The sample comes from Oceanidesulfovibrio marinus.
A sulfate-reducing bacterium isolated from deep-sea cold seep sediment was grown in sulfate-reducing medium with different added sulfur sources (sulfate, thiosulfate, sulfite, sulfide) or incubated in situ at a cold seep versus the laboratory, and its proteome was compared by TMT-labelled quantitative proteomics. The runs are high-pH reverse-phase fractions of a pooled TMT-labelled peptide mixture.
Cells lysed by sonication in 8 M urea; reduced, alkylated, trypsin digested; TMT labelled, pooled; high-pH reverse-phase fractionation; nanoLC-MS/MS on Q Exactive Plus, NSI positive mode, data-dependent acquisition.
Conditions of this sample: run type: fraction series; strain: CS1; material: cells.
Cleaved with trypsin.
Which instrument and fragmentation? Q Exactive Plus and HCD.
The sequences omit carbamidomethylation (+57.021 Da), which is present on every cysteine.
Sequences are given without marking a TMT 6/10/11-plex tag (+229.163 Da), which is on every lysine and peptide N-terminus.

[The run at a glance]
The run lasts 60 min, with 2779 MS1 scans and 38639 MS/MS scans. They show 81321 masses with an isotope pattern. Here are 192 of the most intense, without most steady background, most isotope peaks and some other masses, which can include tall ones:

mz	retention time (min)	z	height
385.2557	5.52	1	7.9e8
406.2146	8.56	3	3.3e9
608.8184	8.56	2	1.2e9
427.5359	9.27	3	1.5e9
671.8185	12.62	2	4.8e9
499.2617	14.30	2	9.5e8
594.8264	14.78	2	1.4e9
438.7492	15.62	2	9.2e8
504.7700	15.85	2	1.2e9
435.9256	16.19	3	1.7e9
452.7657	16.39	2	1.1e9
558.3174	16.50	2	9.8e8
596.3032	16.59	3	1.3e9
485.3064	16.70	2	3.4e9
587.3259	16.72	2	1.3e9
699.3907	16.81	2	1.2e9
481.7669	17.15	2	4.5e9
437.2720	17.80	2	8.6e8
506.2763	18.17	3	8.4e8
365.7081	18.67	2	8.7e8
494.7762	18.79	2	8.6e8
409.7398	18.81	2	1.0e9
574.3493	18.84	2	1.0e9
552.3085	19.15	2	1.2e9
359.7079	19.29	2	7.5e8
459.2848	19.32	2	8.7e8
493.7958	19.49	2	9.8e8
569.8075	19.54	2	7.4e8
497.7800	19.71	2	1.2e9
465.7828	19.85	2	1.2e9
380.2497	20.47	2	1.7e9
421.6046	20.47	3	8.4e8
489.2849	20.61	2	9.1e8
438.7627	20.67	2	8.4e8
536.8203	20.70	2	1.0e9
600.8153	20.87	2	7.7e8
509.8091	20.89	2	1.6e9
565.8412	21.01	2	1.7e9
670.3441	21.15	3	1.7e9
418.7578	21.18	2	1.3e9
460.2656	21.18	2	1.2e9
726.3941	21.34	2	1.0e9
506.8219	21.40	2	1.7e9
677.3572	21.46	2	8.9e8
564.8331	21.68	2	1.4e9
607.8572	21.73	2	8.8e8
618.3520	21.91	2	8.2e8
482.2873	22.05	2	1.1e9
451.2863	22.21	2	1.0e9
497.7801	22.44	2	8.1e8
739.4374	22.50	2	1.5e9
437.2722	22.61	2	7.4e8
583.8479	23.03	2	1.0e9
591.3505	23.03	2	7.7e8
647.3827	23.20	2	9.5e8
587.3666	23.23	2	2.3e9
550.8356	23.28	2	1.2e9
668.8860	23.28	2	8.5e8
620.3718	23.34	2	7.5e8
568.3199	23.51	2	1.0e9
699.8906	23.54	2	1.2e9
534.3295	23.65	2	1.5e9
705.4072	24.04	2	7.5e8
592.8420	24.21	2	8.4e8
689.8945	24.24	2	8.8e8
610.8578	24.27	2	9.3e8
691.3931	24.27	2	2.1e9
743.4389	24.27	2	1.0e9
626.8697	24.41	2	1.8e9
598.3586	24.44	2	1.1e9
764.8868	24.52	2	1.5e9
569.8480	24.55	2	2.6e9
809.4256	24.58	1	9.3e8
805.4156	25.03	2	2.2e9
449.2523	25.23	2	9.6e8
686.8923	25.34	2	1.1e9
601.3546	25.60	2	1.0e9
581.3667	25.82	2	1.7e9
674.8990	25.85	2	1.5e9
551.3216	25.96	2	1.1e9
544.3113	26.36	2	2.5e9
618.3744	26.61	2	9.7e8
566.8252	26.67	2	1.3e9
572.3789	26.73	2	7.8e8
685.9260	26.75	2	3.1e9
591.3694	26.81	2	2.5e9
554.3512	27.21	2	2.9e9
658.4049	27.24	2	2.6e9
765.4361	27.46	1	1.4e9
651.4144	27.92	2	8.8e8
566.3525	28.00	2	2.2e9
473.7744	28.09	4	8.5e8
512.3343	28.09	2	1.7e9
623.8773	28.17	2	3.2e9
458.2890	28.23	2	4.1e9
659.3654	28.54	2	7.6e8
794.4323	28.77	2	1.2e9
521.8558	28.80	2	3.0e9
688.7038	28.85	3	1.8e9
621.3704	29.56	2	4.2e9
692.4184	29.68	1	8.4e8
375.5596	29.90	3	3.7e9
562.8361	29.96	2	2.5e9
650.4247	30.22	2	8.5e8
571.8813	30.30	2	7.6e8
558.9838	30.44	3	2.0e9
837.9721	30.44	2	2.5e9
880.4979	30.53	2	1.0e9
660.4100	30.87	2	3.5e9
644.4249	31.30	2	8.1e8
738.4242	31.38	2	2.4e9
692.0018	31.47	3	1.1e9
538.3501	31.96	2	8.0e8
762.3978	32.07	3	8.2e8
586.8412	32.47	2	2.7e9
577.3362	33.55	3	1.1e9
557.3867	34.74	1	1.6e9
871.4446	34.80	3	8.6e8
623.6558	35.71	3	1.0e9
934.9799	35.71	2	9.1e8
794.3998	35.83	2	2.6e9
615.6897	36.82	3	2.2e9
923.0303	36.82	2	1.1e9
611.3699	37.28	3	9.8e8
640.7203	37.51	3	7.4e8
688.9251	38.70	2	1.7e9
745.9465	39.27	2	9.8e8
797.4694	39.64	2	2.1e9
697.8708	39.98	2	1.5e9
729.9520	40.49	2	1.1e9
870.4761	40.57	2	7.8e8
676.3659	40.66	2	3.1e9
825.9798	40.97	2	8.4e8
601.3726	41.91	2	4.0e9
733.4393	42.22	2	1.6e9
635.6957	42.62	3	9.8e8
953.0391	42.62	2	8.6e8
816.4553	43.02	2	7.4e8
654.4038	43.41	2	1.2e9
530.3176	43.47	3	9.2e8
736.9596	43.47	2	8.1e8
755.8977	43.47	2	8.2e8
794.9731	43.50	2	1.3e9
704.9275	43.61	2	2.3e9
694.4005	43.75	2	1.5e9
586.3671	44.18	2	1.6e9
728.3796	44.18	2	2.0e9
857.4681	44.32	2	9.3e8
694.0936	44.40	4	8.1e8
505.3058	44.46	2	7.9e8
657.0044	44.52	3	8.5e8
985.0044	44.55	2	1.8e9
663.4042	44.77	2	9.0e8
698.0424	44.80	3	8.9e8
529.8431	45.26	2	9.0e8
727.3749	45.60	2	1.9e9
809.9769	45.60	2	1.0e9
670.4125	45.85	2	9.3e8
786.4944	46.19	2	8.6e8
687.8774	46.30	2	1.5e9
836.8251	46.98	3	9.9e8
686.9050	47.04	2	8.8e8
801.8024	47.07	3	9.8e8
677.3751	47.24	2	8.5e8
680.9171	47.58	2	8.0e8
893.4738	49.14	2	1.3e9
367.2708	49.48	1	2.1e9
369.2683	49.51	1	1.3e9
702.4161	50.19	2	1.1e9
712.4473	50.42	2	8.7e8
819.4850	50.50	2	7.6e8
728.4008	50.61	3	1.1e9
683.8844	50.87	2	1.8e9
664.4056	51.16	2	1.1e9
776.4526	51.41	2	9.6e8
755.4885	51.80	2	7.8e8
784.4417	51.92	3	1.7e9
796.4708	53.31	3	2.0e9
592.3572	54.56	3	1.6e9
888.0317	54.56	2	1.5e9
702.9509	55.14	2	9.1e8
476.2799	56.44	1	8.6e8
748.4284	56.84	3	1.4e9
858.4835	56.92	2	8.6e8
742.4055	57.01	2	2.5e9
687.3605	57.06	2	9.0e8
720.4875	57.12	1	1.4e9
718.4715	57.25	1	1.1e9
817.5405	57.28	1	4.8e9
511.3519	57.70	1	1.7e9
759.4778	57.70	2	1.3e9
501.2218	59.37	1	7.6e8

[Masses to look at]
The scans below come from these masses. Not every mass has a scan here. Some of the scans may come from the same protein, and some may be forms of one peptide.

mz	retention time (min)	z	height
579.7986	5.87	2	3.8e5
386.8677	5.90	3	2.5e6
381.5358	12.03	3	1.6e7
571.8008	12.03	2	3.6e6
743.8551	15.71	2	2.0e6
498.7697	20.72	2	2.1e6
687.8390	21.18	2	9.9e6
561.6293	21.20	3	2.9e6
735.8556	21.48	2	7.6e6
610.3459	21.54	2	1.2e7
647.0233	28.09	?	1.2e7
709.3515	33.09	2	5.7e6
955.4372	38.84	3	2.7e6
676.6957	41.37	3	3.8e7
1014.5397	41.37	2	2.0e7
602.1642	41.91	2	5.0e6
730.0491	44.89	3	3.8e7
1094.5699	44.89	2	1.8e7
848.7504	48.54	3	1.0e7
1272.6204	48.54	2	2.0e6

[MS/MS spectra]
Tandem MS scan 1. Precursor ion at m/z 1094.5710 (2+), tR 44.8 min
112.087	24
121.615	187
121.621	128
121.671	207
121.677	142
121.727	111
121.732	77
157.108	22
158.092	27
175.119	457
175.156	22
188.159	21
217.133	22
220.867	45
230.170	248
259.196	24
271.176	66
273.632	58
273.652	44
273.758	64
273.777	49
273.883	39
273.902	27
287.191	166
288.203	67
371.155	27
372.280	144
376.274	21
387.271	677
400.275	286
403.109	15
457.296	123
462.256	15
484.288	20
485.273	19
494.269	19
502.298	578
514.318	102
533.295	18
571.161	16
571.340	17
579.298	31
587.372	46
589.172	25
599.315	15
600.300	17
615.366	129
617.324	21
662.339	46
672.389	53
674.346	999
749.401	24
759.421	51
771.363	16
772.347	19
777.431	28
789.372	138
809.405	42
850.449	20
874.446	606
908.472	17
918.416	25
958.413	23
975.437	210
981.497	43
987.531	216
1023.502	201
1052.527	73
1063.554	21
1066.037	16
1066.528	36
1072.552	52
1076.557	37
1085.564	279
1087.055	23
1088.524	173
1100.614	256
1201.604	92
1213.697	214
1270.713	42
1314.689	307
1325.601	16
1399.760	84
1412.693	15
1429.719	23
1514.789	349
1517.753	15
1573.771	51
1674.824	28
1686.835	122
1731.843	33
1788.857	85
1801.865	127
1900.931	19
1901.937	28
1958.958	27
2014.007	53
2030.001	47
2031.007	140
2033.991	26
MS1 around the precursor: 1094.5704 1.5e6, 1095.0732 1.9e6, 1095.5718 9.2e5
Likeliest peptide: GLGGTGSDIILGEDGDDVLR (0.99)
Source protein: Dystroglycan-type cadherin-like domain-containing protein (E8L03_03300, A0ABX6NBN9)
Identified fragments: 175.119 [y1 +R], 288.203 [y2 +L], 387.271 [y3 +V], 502.298 [y4 +D], 617.324 [y5 +D], 674.346 [y6 +G], 789.372 [y7 +D], 918.416 [y8 +E], 975.437 [y9 +G], 1088.524 [y10 +L], 1201.604 [y11 +I], 1314.689 [y12 +I], 1429.719 [y13 +D], 1573.771 [y15 +GS], 1674.824 [y16 +T], 1731.843 [y17 +G], 1788.857 [y18 +G], 1901.937 [y19 +L], 287.191 [b1 +G], 400.275 [b2 +L], 457.296 [b3 +G], 514.318 [b4 +G], 615.366 [b5 +T], 672.389 [b6 +G], 759.421 [b7 +S], 874.446 [b8 +D], 987.531 [b9 +I], 1100.614 [b10 +I], 1213.697 [b11 +L], 1270.713 [b12 +G], 1399.760 [b13 +E], 1514.789 [b14 +D], 1686.835 [b16 +GD], 1801.865 [b17 +D], 1900.931 [b18 +V], 2014.007 [b19 +L], 157.108 [y1-H2O], 158.092 [y1-NH3], 271.176 [y2-NH3], 484.288 [y4-H2O], 485.273 [y4-NH3], 599.315 [y5-H2O], 600.300 [y5-NH3], 771.363 [y7-H2O], 772.347 [y7-NH3], 958.413 [y9-NH3], 1412.693 [y13-NH3], 259.196 [a1], 372.280 [a2], 587.372 [a5], 1085.564 [prec-H2O(2+)], 403.109 [internal DGDD], 112.087 [immonium R-NH3], 230.170 [intact tag]

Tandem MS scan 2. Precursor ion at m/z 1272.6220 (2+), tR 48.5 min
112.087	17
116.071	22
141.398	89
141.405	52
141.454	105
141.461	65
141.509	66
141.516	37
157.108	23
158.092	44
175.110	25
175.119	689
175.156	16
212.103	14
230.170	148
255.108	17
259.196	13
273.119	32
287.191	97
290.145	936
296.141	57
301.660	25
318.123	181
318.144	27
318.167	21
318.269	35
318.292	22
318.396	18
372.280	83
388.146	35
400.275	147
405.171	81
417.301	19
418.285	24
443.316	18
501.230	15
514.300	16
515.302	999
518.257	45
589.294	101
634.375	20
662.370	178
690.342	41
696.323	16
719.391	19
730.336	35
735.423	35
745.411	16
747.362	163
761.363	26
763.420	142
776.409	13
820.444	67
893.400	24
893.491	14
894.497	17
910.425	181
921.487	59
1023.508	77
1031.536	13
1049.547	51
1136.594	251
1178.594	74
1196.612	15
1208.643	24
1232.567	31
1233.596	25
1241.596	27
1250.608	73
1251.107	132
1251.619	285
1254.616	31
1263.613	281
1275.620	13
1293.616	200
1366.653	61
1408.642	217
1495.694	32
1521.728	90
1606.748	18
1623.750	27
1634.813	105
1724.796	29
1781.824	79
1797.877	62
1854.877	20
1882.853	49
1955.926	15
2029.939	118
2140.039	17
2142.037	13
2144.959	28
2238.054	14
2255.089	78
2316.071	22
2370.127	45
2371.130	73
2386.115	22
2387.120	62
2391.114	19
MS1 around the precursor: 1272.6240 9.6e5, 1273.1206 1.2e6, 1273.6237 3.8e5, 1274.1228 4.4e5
Likeliest peptide: GLDFTGTQEDDIIYGTALDDR (0.99)
Source protein: Dystroglycan-type cadherin-like domain-containing protein (E8L03_03300, A0ABX6NBN9)
Identified fragments: 175.119 [y1 +R], 290.145 [y2 +D], 405.171 [y3 +D], 518.257 [y4 +L], 589.294 [y5 +A], 690.342 [y6 +T], 747.362 [y7 +G], 910.425 [y8 +Y], 1023.508 [y9 +I], 1136.594 [y10 +I], 1251.619 [y11 +D], 1366.653 [y12 +D], 1495.694 [y13 +E], 1623.750 [y14 +Q], 1724.796 [y15 +T], 1781.824 [y16 +G], 1882.853 [y17 +T], 2029.939 [y18 +F], 2144.959 [y19 +D], 287.191 [b1 +G], 400.275 [b2 +L], 515.302 [b3 +D], 662.370 [b4 +F], 763.420 [b5 +T], 820.444 [b6 +G], 921.487 [b7 +T], 1049.547 [b8 +Q], 1178.594 [b9 +E], 1293.616 [b10 +D], 1408.642 [b11 +D], 1521.728 [b12 +I], 1634.813 [b13 +I], 1797.877 [b14 +Y], 1854.877 [b15 +G], 1955.926 [b16 +T], 2255.089 [b19 +ALD], 2370.127 [b20 +D], 157.108 [y1-H2O], 158.092 [y1-NH3], 273.119 [y2-NH3], 388.146 [y3-NH3], 501.230 [y4-NH3], 730.336 [y7-NH3], 893.400 [y8-NH3], 745.411 [b5-H2O], 1031.536 [b8-H2O], 2238.054 [b19-NH3], 259.196 [a1], 372.280 [a2], 634.375 [a4], 735.423 [a5], 893.491 [a7], 1263.613 [prec-H2O(2+)], 112.087 [immonium R-NH3], 230.170 [intact tag], 2371.130 [b20 M+1]

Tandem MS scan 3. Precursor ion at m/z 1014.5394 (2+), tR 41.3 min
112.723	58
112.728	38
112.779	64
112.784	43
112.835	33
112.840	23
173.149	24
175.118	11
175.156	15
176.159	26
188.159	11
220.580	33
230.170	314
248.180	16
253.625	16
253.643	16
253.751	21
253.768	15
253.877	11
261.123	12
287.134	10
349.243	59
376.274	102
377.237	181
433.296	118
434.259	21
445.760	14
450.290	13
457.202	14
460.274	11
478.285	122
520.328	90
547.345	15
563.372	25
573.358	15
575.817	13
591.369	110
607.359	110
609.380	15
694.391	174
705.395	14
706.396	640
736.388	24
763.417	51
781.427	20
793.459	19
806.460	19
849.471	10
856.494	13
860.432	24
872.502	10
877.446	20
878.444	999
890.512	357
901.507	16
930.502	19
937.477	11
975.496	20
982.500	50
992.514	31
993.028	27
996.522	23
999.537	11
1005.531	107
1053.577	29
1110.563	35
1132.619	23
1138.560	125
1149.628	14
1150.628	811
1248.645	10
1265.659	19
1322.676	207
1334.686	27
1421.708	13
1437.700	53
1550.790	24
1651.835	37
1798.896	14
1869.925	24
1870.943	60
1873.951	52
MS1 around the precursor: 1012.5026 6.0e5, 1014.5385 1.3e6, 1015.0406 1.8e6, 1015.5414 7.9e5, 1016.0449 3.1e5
Likeliest peptide: FTLDGDPYPVSSSGK (0.99)
Source protein: DUF4115 domain-containing protein (E8L03_02050, A0ABX6NB19)
Identified fragments: 376.274 [y1 +K], 433.296 [y2 +G], 520.328 [y3 +S], 607.359 [y4 +S], 694.391 [y5 +S], 793.459 [y6 +V], 890.512 [y7 +P], 445.760 [y7(2+)], 1053.577 [y8 +Y], 1150.628 [y9 +P], 575.817 [y9(2+)], 1265.659 [y10 +D], 1322.676 [y11 +G], 1437.700 [y12 +D], 1550.790 [y13 +L], 1651.835 [y14 +T], 377.237 [b1 +F], 478.285 [b2 +T], 591.369 [b3 +L], 706.396 [b4 +D], 763.417 [b5 +G], 878.444 [b6 +D], 975.496 [b7 +P], 1138.560 [b8 +Y], 1334.686 [b10 +PV], 1421.708 [b11 +S], 872.502 [y7-H2O], 1132.619 [y9-H2O], 460.274 [b2-H2O], 573.358 [b3-H2O], 860.432 [b6-H2O], 349.243 [a1], 450.290 [a2], 563.372 [a3], 1110.563 [a8], 1005.531 [prec-H2O(2+)], 261.123 [internal PY], 230.170 [intact tag]

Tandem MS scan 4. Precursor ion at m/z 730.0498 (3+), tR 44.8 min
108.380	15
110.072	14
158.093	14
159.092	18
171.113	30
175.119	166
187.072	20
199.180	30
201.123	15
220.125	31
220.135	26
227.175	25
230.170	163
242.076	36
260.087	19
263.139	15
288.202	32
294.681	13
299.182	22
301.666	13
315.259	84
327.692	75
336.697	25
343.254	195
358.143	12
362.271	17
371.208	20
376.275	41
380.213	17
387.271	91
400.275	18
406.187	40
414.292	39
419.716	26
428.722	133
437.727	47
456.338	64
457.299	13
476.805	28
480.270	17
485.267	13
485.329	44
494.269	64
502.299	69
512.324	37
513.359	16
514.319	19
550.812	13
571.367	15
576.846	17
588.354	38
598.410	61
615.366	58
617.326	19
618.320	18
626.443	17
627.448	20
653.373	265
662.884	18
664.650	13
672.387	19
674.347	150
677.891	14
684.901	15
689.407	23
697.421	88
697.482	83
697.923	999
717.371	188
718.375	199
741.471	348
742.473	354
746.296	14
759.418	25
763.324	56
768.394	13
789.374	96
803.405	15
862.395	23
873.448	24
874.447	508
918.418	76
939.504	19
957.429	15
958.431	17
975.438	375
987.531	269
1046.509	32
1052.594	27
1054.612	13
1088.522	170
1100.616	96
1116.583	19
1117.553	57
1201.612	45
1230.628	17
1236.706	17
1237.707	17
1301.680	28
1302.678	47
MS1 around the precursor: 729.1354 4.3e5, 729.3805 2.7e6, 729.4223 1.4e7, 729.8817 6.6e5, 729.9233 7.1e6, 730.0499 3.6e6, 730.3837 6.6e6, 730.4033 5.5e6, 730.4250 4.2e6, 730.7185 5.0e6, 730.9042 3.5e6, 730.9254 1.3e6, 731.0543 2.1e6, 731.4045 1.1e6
Same neutral mass as scan 1, in a different charge state and at about the same time. The peaks in common include that scan's y4, y5, y6, y7, y8, y9, y10 and y11.
Likeliest peptide: GLGGTGSDIILGEDGDDVLR (0.98)
Source protein: Dystroglycan-type cadherin-like domain-containing protein (E8L03_03300, A0ABX6NBN9)
Identified fragments: 175.119 [y1 +R], 288.202 [y2 +L], 387.271 [y3 +V], 502.299 [y4 +D], 617.326 [y5 +D], 674.347 [y6 +G], 789.374 [y7 +D], 918.418 [y8 +E], 975.438 [y9 +G], 1088.522 [y10 +L], 1201.612 [y11 +I], 400.275 [b2 +GL], 457.299 [b3 +G], 514.319 [b4 +G], 615.366 [b5 +T], 672.387 [b6 +G], 759.418 [b7 +S], 874.447 [b8 +D], 987.531 [b9 +I], 1100.616 [b10 +I], 158.093 [y1-NH3], 485.267 [y4-NH3], 957.429 [y9-H2O], 242.076 [internal GSD-H2O], 260.087 [internal GSD], 230.170 [intact tag], 958.431 [y9-H2O M+1]
Further peaks fit a co-eluting peptide: LAALVPMEACR/2 at m/z 730.40, with 406.187 [y3], 414.292 [b2], 485.329 [b3], 598.410 [b4], 697.482 [b5], 763.324 [y6], 862.395 [y7], 1046.509 [y9], 1054.612 [b8], 1117.553 [y10]

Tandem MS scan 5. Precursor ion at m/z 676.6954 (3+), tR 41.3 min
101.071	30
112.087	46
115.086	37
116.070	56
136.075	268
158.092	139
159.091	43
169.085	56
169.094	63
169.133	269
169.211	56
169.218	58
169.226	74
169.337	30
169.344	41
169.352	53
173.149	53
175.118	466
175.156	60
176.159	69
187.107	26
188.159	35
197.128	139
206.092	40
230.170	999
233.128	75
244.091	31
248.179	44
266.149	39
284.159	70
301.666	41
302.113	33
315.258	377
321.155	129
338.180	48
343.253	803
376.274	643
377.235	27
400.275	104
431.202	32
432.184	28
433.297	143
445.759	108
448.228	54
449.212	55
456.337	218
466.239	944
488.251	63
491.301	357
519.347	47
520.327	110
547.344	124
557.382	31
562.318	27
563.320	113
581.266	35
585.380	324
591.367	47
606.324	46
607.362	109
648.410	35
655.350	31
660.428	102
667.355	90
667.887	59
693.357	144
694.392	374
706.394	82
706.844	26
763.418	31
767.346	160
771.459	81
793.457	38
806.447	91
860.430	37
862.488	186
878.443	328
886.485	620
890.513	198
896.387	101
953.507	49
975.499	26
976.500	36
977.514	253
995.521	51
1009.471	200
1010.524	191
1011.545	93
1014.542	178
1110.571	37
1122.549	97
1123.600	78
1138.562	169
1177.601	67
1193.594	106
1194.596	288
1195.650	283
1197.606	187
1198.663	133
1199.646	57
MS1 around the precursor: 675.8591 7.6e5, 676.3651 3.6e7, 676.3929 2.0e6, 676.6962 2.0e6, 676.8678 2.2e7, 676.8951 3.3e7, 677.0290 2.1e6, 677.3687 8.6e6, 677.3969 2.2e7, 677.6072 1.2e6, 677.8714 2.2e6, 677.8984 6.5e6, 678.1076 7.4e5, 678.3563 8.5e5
Same neutral mass as scan 3, in a different charge state and at about the same time. The peaks in common include that scan's y1, y2, y3, y4, y5, y6, y7 and y7(2+).
Likeliest peptide: FTLDGDPYPVSSSGK (0.99)
Source protein: DUF4115 domain-containing protein (E8L03_02050, A0ABX6NB19)
Identified fragments: 376.274 [y1 +K], 433.297 [y2 +G], 520.327 [y3 +S], 607.362 [y4 +S], 694.392 [y5 +S], 793.457 [y6 +V], 890.513 [y7 +P], 445.759 [y7(2+)], 377.235 [b1 +F], 591.367 [b3 +TL], 706.394 [b4 +D], 763.418 [b5 +G], 878.443 [b6 +D], 975.499 [b7 +P], 1138.562 [b8 +Y], 860.430 [b6-H2O], 136.075 [immonium Y], 230.170 [intact tag]
Further peaks fit a co-eluting peptide: LIEWDQYR/2 at m/z 676.36, with 175.118 [y1], 338.180 [y2], 456.337 [b2], 466.239 [y3], 581.266 [y4], 585.380 [b3], 767.346 [y5], 771.459 [b4], 886.485 [b5], 896.387 [y6], 1009.471 [y7], 1014.542 [b6], 1177.601 [b7]

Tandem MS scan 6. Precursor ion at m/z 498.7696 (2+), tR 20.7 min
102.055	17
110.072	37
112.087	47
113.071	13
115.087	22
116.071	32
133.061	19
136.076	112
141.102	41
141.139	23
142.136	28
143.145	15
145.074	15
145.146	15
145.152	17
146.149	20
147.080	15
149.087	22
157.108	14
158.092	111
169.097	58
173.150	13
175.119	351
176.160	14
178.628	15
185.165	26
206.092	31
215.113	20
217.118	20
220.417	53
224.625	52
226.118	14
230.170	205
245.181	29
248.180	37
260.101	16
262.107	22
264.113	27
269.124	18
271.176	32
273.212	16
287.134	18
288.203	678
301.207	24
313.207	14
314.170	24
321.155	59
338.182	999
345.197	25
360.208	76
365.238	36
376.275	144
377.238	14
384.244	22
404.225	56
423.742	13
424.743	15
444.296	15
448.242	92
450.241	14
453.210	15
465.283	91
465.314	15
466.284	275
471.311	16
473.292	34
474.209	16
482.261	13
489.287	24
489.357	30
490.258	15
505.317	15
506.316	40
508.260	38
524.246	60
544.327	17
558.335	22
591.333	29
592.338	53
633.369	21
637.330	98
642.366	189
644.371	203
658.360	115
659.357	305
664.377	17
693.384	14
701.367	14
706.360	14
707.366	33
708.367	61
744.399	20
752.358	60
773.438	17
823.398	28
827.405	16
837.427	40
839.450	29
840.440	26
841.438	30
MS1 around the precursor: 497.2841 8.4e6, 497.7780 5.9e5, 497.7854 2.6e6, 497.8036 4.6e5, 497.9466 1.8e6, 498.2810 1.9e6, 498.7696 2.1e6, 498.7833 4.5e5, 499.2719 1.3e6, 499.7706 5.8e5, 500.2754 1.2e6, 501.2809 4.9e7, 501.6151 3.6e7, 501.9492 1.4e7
Likeliest peptide: unassigned

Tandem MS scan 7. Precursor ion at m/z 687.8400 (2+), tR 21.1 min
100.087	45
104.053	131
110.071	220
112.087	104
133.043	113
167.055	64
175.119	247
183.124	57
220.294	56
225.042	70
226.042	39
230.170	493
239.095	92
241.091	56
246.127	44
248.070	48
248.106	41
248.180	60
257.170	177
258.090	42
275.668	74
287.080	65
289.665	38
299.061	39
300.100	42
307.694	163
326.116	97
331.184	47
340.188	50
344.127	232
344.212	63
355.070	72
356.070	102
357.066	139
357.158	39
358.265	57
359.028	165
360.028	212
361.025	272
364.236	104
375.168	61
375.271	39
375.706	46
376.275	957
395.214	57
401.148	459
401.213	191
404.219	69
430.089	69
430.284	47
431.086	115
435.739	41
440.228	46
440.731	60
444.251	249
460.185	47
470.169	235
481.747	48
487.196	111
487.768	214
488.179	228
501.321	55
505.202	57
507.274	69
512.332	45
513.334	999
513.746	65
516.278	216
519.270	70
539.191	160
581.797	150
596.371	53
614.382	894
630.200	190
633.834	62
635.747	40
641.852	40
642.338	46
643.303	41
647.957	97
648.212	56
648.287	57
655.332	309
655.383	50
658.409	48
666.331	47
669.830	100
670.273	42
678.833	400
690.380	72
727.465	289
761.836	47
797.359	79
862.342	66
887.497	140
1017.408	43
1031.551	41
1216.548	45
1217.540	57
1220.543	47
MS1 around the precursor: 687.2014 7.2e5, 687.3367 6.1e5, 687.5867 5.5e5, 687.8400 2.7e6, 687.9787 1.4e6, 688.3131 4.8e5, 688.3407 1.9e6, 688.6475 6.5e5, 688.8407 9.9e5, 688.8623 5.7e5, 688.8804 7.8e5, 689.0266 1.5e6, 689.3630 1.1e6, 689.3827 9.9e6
Likeliest peptide: unknown

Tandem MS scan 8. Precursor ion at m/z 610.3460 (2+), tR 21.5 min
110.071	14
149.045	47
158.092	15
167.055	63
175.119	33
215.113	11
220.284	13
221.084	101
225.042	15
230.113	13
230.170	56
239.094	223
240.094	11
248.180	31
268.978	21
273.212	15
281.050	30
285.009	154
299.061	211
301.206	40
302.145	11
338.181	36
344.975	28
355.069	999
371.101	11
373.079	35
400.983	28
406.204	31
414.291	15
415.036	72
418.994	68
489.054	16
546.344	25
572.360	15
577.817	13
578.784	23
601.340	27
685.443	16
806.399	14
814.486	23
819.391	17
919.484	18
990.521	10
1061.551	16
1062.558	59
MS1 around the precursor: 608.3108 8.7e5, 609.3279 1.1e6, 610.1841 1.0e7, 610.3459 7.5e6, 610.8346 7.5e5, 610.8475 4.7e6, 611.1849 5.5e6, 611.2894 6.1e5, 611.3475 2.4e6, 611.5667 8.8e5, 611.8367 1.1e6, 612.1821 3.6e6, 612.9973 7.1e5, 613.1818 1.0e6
Likeliest peptide: ALGTIESSGR (0.90)
Source protein: Dystroglycan-type cadherin-like domain-containing protein (E8L03_03300, A0ABX6NBN9)
Identified fragments: 175.119 [y1 +R], 406.204 [y4 +SSG], 806.399 [y8], 919.484 [y9 +L], 301.206 [b1 +A], 414.291 [b2 +L], 572.360 [b4 +GT], 685.443 [b5 +I], 814.486 [b6 +E], 158.092 [y1-NH3], 215.113 [y2-NH3], 302.145 [y3-NH3], 273.212 [a1], 601.340 [prec-H2O(2+)], 230.170 [intact tag]

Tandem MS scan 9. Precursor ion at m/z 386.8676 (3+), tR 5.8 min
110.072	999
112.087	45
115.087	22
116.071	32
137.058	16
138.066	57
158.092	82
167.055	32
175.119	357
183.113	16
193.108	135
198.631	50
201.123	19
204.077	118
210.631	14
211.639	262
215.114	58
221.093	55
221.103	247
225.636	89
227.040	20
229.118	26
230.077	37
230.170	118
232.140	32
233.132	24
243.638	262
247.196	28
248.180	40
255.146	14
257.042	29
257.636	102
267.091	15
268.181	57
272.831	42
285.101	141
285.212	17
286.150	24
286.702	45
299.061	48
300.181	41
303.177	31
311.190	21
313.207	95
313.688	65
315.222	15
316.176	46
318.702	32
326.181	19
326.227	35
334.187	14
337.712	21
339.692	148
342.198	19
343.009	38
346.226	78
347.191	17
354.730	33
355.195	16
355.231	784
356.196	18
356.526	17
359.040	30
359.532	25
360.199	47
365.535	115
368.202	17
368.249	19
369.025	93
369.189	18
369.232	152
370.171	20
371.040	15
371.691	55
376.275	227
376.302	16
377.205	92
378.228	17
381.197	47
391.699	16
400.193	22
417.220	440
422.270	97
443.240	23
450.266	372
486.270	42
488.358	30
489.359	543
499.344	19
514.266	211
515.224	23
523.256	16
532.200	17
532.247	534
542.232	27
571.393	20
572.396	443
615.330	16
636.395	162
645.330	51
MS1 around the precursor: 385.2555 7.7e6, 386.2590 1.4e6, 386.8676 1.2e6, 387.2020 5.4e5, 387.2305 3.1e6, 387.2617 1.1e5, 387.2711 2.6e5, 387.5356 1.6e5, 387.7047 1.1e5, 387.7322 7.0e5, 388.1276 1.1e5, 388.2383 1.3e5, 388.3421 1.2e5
Likeliest peptide: M[+15.9949]HIDGGAGR (0.99)
Source protein: Dystroglycan-type cadherin-like domain-containing protein (E8L03_03300, A0ABX6NBN9)
Identified fragments: 175.119 [y1 +R], 232.140 [y2 +G], 303.177 [y3 +A], 360.199 [y4 +G], 417.220 [y5 +G], 532.247 [y6 +D], 645.330 [y7 +I], 391.699 [y8(2+) +H], 377.205 [b1 +M[+15.9949]], 514.266 [b2 +H], 257.636 [b2(2+)], 371.691 [b4(2+) +ID], 158.092 [y1-NH3], 215.114 [y2-NH3], 286.150 [y3-NH3], 400.193 [y5-NH3], 515.224 [y6-NH3], 450.266 [b2-CH4SO], 486.270 [a2], 365.535 [prec-CH4SO(3+)], 230.077 [internal DGG], 110.072 [immonium H], 112.087 [immonium R-NH3], 230.170 [intact tag]

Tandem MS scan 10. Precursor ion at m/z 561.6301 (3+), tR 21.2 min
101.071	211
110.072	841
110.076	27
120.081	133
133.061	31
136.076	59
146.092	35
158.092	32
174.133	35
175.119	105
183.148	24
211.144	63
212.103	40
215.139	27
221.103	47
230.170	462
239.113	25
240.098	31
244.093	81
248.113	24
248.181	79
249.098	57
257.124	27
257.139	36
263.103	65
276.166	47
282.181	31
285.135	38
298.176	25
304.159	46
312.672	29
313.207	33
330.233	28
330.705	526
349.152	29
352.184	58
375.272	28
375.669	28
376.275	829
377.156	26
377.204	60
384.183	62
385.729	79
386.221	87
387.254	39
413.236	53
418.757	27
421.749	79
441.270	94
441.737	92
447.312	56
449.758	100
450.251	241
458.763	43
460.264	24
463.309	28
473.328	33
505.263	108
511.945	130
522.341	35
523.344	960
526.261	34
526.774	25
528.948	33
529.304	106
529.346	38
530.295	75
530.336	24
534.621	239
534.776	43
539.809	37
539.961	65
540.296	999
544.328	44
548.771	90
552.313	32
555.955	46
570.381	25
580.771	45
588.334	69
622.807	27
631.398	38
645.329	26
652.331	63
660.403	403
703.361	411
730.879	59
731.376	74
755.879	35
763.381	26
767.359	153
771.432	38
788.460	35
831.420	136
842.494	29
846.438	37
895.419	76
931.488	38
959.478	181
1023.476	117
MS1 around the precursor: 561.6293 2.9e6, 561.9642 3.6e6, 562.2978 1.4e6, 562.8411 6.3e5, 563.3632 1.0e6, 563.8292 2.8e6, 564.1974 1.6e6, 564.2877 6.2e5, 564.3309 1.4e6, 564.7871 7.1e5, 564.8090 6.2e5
Likeliest peptide: M[+15.9949]QFDQQHFK (0.99)
Source protein: Uncharacterized protein (E8L03_16585, A0ABX6NJP9)
Identified fragments: 376.275 [y1 +K], 523.344 [y2 +F], 660.403 [y3 +H], 330.705 [y3(2+)], 788.460 [y4 +Q], 458.763 [y5(2+) +Q], 377.204 [b1 +M[+15.9949]], 505.263 [b2 +Q], 652.331 [b3 +F], 767.359 [b4 +D], 895.419 [b5 +Q], 1023.476 [b6 +Q], 580.771 [b7(2+) +H], 771.432 [y4-NH3], 386.221 [y4-NH3(2+)], 450.251 [y5-NH3(2+)], 645.329 [y8-NH3(2+)], 588.334 [b3-CH4SO], 703.361 [b4-CH4SO], 831.420 [b5-CH4SO], 959.478 [b6-CH4SO], 540.296 [prec-CH4SO(3+)], 555.955 [prec-NH3(3+)], 244.093 [internal DQ], 257.124 [internal QQ], 257.139 [internal HF-CO], 263.103 [internal FD], 285.135 [internal HF], 101.071 [immonium Q], 110.072 [immonium H], 120.081 [immonium F], 230.170 [intact tag]

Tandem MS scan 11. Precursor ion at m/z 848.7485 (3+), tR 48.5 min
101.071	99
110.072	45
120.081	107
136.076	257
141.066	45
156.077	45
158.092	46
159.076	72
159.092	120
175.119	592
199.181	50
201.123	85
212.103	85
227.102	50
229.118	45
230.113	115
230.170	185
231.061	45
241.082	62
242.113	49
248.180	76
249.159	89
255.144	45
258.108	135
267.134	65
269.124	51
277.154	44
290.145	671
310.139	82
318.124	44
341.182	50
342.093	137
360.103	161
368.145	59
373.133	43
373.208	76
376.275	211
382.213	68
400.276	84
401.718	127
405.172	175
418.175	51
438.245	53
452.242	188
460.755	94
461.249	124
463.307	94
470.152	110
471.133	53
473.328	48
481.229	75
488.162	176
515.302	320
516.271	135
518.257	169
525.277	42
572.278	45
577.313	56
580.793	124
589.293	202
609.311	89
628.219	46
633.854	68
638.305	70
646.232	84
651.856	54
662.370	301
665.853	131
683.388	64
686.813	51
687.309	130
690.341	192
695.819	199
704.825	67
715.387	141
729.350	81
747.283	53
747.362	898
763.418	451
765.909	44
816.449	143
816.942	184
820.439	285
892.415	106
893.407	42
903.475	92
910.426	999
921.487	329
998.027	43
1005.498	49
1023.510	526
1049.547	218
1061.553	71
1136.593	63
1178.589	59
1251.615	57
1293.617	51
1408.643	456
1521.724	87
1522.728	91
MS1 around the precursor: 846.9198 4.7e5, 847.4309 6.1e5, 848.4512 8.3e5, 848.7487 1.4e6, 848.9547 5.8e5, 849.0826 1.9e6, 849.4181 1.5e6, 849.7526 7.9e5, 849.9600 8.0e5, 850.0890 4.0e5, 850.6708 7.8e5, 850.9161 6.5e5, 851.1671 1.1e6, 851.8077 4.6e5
Same neutral mass as scan 2, at another charge and at about the same time. The peaks in common include that scan's y4, y5, y6, y7, y8, y9, y10 and y11.
Likeliest peptide: GLDFTGTQEDDIIYGTALDDR (0.99)
Source protein: Dystroglycan-type cadherin-like domain-containing protein (E8L03_03300, A0ABX6NBN9)
Identified fragments: 175.119 [y1 +R], 290.145 [y2 +D], 405.172 [y3 +D], 518.257 [y4 +L], 589.293 [y5 +A], 690.341 [y6 +T], 747.362 [y7 +G], 910.426 [y8 +Y], 1023.510 [y9 +I], 1136.593 [y10 +I], 1251.615 [y11 +D], 400.276 [b2 +GL], 515.302 [b3 +D], 662.370 [b4 +F], 763.418 [b5 +T], 820.439 [b6 +G], 921.487 [b7 +T], 1049.547 [b8 +Q], 1178.589 [b9 +E], 1293.617 [b10 +D], 1408.643 [b11 +D], 1521.724 [b12 +I], 158.092 [y1-NH3], 729.350 [y7-H2O], 892.415 [y8-H2O], 893.407 [y8-NH3], 1005.498 [y9-H2O], 903.475 [b7-H2O], 141.066 [internal TG-H2O], 159.076 [internal TG], 201.123 [internal LD-CO], 212.103 [internal TQ-H2O], 229.118 [internal LD], 230.113 [internal TQ], 231.061 [internal DD], 249.159 [internal IY-CO], 258.108 [internal QE], 277.154 [internal IY], 342.093 [internal EDD-H2O], 360.103 [internal EDD], 373.133 [internal QED], 488.162 [internal QEDD], 101.071 [immonium Q], 120.081 [immonium F], 136.076 [immonium Y], 230.170 [intact tag], 1522.728 [b12 M+1]

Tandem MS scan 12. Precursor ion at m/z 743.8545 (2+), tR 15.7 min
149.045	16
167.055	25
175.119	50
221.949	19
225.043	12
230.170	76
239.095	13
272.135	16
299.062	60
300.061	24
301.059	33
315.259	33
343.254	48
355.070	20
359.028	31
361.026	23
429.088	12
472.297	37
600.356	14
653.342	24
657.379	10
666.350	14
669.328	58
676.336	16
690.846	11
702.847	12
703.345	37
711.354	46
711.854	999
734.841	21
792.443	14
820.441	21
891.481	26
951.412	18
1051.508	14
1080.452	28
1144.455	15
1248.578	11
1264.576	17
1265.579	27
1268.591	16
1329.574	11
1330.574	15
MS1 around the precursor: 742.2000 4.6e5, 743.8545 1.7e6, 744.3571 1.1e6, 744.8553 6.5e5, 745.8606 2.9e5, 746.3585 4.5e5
Likeliest peptide: IEQGYACM[+15.9949]NR (0.90)
Source protein: phosphoglycerate mutase (2,3-diphosphoglycerate-dependent) (E8L03_11930, A0ABX6NG47)
Identified fragments: 175.119 [y1 +R], 1144.455 [y9], 343.254 [b1 +I], 472.297 [b2 +E], 600.356 [b3 +Q], 657.379 [b4 +G], 820.441 [b5 +Y], 891.481 [b6 +A], 1051.508 [b7 +C], 272.135 [y2-NH3], 951.412 [y8-CH4SO], 1080.452 [y9-CH4SO], 315.259 [a1], 792.443 [a5], 711.854 [prec-CH4SO(2+)], 734.841 [prec-H2O(2+)], 230.170 [intact tag]

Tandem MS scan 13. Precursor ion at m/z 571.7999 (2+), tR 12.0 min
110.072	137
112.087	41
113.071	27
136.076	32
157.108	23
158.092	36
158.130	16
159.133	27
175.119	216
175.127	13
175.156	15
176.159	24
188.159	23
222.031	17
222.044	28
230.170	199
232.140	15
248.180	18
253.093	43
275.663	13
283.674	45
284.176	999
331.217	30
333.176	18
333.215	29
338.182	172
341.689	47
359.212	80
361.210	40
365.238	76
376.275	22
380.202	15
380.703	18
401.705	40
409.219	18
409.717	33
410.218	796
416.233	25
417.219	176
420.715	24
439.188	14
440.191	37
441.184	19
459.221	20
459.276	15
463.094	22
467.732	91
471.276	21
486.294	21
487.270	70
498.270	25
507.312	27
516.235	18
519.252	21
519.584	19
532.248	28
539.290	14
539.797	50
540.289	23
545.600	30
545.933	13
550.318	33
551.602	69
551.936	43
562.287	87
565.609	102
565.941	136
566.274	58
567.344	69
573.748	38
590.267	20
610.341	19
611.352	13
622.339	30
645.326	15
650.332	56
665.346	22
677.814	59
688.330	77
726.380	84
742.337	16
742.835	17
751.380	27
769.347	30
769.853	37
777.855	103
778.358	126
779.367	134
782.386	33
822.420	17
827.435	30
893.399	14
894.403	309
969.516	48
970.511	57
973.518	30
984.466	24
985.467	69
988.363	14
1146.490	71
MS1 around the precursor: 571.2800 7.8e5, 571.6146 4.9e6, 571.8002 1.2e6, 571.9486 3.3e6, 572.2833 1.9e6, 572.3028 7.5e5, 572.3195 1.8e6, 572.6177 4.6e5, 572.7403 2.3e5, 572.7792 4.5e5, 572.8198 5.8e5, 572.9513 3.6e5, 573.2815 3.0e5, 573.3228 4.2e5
Relative to scan 9, the neutral mass is about 16.00 Da lighter. The peaks in common include that scan's y1, y2, y5, y6 and y7. Shifted by that mass: scan 9's b1 to 361.210, b2 to 498.270.
Likeliest peptide: MHIDGGAGR (0.90)
Source protein: Dystroglycan-type cadherin-like domain-containing protein (E8L03_03300, A0ABX6NBN9)
Identified fragments: 175.119 [y1 +R], 232.140 [y2 +G], 417.219 [y5 +GGA], 532.248 [y6 +D], 645.326 [y7 +I], 782.386 [y8 +H], 361.210 [b1 +M], 498.270 [b2 +H], 611.352 [b3 +I], 726.380 [b4 +D], 420.715 [b6(2+) +GG], 157.108 [y1-H2O], 158.092 [y1-NH3], 822.420 [b6-H2O], 333.215 [a1], 110.072 [immonium H], 112.087 [immonium R-NH3], 230.170 [intact tag]

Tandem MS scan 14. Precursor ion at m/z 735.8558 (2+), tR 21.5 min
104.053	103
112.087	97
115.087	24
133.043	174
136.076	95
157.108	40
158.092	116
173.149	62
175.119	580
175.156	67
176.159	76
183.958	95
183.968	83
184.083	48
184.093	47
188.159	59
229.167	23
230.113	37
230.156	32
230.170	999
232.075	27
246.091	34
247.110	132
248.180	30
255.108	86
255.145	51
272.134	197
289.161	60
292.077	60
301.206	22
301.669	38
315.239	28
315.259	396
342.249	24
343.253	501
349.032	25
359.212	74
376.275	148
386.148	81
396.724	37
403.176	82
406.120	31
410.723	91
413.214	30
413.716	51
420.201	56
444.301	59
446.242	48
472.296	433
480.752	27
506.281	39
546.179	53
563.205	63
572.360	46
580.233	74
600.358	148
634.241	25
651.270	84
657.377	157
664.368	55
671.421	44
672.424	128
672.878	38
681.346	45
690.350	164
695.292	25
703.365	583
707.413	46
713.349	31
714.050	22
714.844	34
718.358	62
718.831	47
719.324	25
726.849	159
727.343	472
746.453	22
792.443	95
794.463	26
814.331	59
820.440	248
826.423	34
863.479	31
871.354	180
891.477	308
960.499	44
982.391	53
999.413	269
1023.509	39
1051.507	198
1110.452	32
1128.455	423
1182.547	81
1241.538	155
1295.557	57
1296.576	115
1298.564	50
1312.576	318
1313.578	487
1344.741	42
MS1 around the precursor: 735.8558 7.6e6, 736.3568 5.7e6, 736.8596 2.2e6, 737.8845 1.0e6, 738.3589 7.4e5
Relative to scan 12, this peptide measures about 16.00 Da lighter. Shared peaks include that scan's b1, b2, b3, b4, b5, b6, b7 and y1. Shifted by that mass: that scan's y9 to 1128.455.
Likeliest peptide: IEQGYACMNR (0.99)
Source protein: phosphoglycerate mutase (2,3-diphosphoglycerate-dependent) (E8L03_11930, A0ABX6NG47)
Identified fragments: 175.119 [y1 +R], 289.161 [y2 +N], 420.201 [y3 +M], 580.233 [y4 +C], 651.270 [y5 +A], 814.331 [y6 +Y], 871.354 [y7 +G], 999.413 [y8 +Q], 1128.455 [y9 +E], 343.253 [b1 +I], 472.296 [b2 +E], 600.358 [b3 +Q], 657.377 [b4 +G], 820.440 [b5 +Y], 891.477 [b6 +A], 1051.507 [b7 +C], 1182.547 [b8 +M], 157.108 [y1-H2O], 158.092 [y1-NH3], 272.134 [y2-NH3], 403.176 [y3-NH3], 563.205 [y4-NH3], 634.241 [y5-NH3], 982.391 [y8-NH3], 1110.452 [y9-H2O], 315.259 [a1], 444.301 [a2], 572.360 [a3], 792.443 [a5], 863.479 [a6], 1023.509 [a7], 726.849 [prec-H2O(2+)], 727.343 [prec-NH3(2+)], 232.075 [internal AC], 246.091 [internal MN], 292.077 [internal CM], 406.120 [internal CMN], 104.053 [immonium M], 112.087 [immonium R-NH3], 133.043 [immonium C(cam)], 136.076 [immonium Y], 230.170 [intact tag]

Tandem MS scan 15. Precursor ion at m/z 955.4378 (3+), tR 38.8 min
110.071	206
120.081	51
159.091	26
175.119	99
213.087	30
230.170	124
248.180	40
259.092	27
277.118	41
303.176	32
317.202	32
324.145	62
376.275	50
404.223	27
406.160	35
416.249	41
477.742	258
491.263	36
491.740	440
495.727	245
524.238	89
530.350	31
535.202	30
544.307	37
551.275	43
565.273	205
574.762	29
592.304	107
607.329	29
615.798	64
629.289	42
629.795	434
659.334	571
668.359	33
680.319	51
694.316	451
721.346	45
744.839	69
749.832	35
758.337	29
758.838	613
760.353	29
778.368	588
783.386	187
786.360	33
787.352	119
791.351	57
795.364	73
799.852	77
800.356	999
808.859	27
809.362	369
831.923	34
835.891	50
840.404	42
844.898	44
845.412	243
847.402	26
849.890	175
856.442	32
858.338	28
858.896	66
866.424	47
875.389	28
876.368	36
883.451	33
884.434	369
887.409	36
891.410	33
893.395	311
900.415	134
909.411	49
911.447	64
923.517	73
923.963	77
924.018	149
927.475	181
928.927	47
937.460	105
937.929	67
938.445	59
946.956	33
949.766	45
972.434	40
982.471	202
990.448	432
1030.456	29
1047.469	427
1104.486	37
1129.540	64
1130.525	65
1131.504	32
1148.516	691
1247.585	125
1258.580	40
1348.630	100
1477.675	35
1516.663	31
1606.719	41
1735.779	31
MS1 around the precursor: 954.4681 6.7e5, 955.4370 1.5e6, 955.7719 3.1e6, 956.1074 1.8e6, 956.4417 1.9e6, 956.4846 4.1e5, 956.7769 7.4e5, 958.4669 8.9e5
Likeliest peptide: WQDWHFEEETVTGPN[+0.9840]GETSTQR (0.99)
Source protein: Dystroglycan-type cadherin-like domain-containing protein (E8L03_03300, A0ABX6NBN9)
Identified fragments: 175.119 [y1 +R], 303.176 [y2 +Q], 404.223 [y3 +T], 592.304 [y5 +TS], 721.346 [y6 +E], 778.368 [y7 +G], 893.395 [y8 +N[+0.9840]], 990.448 [y9 +P], 495.727 [y9(2+)], 1047.469 [y10 +G], 524.238 [y10(2+)], 1148.516 [y11 +T], 574.762 [y11(2+)], 1247.585 [y12 +V], 1348.630 [y13 +T], 1477.675 [y14 +E], 1606.719 [y15 +E], 416.249 [b1 +W], 544.307 [b2 +Q], 659.334 [b3 +D], 845.412 [b4 +W], 982.471 [b5 +H], 491.740 [b5(2+)], 1129.540 [b6 +F], 565.273 [b6(2+)], 1258.580 [b7 +E], 629.795 [b7(2+)], 694.316 [b8(2+) +E], 1516.663 [b9 +E], 758.838 [b9(2+)], 809.362 [b10(2+) +T], 858.896 [b11(2+) +V], 909.411 [b12(2+) +T], 937.929 [b13(2+) +G], 760.353 [y7-H2O], 875.389 [y8-H2O], 876.368 [y8-NH3], 972.434 [y9-H2O], 749.832 [b9-H2O(2+)], 800.356 [b10-H2O(2+)], 849.890 [b11-H2O(2+)], 900.415 [b12-H2O(2+)], 928.927 [b13-H2O(2+)], 949.766 [prec-NH3(3+)], 213.087 [internal PN[+0.9840]], 259.092 [internal EE], 277.118 [internal FE], 324.145 [internal WH], 406.160 [internal FEE], 535.202 [internal FEEE], 110.071 [immonium H], 120.081 [immonium F], 159.091 [immonium W], 230.170 [intact tag]

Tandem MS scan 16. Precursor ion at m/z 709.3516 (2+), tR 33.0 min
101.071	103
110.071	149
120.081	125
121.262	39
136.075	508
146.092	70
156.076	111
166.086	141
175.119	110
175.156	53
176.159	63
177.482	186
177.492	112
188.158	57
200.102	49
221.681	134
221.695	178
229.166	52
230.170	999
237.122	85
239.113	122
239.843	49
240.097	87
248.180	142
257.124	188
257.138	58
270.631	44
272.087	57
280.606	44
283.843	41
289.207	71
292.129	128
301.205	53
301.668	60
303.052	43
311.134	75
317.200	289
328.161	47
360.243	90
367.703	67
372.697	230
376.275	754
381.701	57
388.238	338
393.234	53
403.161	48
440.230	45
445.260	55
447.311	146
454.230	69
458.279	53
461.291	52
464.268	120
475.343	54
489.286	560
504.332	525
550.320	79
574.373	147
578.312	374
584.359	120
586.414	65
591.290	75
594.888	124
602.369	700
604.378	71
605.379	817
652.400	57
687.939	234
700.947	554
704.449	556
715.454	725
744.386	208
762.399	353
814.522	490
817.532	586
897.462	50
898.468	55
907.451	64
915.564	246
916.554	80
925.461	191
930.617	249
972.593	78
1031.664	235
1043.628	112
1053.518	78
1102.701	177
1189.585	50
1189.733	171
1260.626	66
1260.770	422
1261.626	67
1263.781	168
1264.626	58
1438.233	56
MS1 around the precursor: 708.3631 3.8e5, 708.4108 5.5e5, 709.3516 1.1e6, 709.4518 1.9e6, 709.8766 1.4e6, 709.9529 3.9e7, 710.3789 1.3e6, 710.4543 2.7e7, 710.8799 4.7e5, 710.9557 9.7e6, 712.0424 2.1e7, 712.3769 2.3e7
Likeliest peptide: no confident match
Seems to contain ions of: SATIIVTGAK/2 at m/z 709.95, with 376.275 [y1], 388.238 [b2], 447.311 [y2], 489.286 [b3], 504.332 [y3], 602.369 [b4], 605.379 [y4], 704.449 [y5], 715.454 [b5], 814.522 [b6], 817.532 [y6], 930.617 [y7], 972.593 [b8], 1031.664 [y8], 1043.628 [b9], 1102.701 [y9]

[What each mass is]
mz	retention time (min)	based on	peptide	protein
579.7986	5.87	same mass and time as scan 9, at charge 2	M[+15.9949]HIDGGAGR	Dystroglycan-type cadherin-like domain-containing protein (A0ABX6NBN9)
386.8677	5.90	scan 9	M[+15.9949]HIDGGAGR	Dystroglycan-type cadherin-like domain-containing protein (A0ABX6NBN9)
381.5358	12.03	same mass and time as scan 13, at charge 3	MHIDGGAGR	Dystroglycan-type cadherin-like domain-containing protein (A0ABX6NBN9)
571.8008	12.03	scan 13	MHIDGGAGR	Dystroglycan-type cadherin-like domain-containing protein (A0ABX6NBN9)
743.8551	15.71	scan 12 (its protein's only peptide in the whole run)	IEQGYACM[+15.9949]NR	phosphoglycerate mutase (2,3-diphosphoglycerate-dependent) (A0ABX6NG47) (rests on one peptide)
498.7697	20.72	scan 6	unassigned	-
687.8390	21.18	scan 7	unassigned	-
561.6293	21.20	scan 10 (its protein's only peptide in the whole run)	M[+15.9949]QFDQQHFK	Uncharacterized protein (A0ABX6NJP9) (rests on one peptide)
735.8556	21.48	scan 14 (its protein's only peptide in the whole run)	IEQGYACMNR	phosphoglycerate mutase (2,3-diphosphoglycerate-dependent) (A0ABX6NG47) (rests on one peptide)
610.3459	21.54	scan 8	ALGTIESSGR	Dystroglycan-type cadherin-like domain-containing protein (A0ABX6NBN9)
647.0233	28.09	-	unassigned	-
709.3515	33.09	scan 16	unassigned	-
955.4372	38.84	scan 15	WQDWHFEEETVTGPN[+0.9840]GETSTQR	Dystroglycan-type cadherin-like domain-containing protein (A0ABX6NBN9)
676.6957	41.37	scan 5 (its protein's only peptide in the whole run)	FTLDGDPYPVSSSGK	DUF4115 domain-containing protein (A0ABX6NB19) (rests on one peptide)
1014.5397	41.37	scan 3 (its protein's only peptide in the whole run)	FTLDGDPYPVSSSGK	DUF4115 domain-containing protein (A0ABX6NB19) (rests on one peptide)
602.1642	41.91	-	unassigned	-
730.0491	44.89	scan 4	GLGGTGSDIILGEDGDDVLR	Dystroglycan-type cadherin-like domain-containing protein (A0ABX6NBN9)
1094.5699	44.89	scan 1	GLGGTGSDIILGEDGDDVLR	Dystroglycan-type cadherin-like domain-containing protein (A0ABX6NBN9)
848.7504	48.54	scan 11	GLDFTGTQEDDIIYGTALDDR	Dystroglycan-type cadherin-like domain-containing protein (A0ABX6NBN9)
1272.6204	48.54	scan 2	GLDFTGTQEDDIIYGTALDDR	Dystroglycan-type cadherin-like domain-containing protein (A0ABX6NBN9)

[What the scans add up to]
- Scans 1, 2, 4, 8, 9, 11, 13 and 15: 5 peptides of Dystroglycan-type cadherin-like domain-containing protein (E8L03_03300, A0ABX6NBN9). These scans cover residues 38-47, 640-648, 755-776, 821-840 and 1228-1248 of its 2637 residues.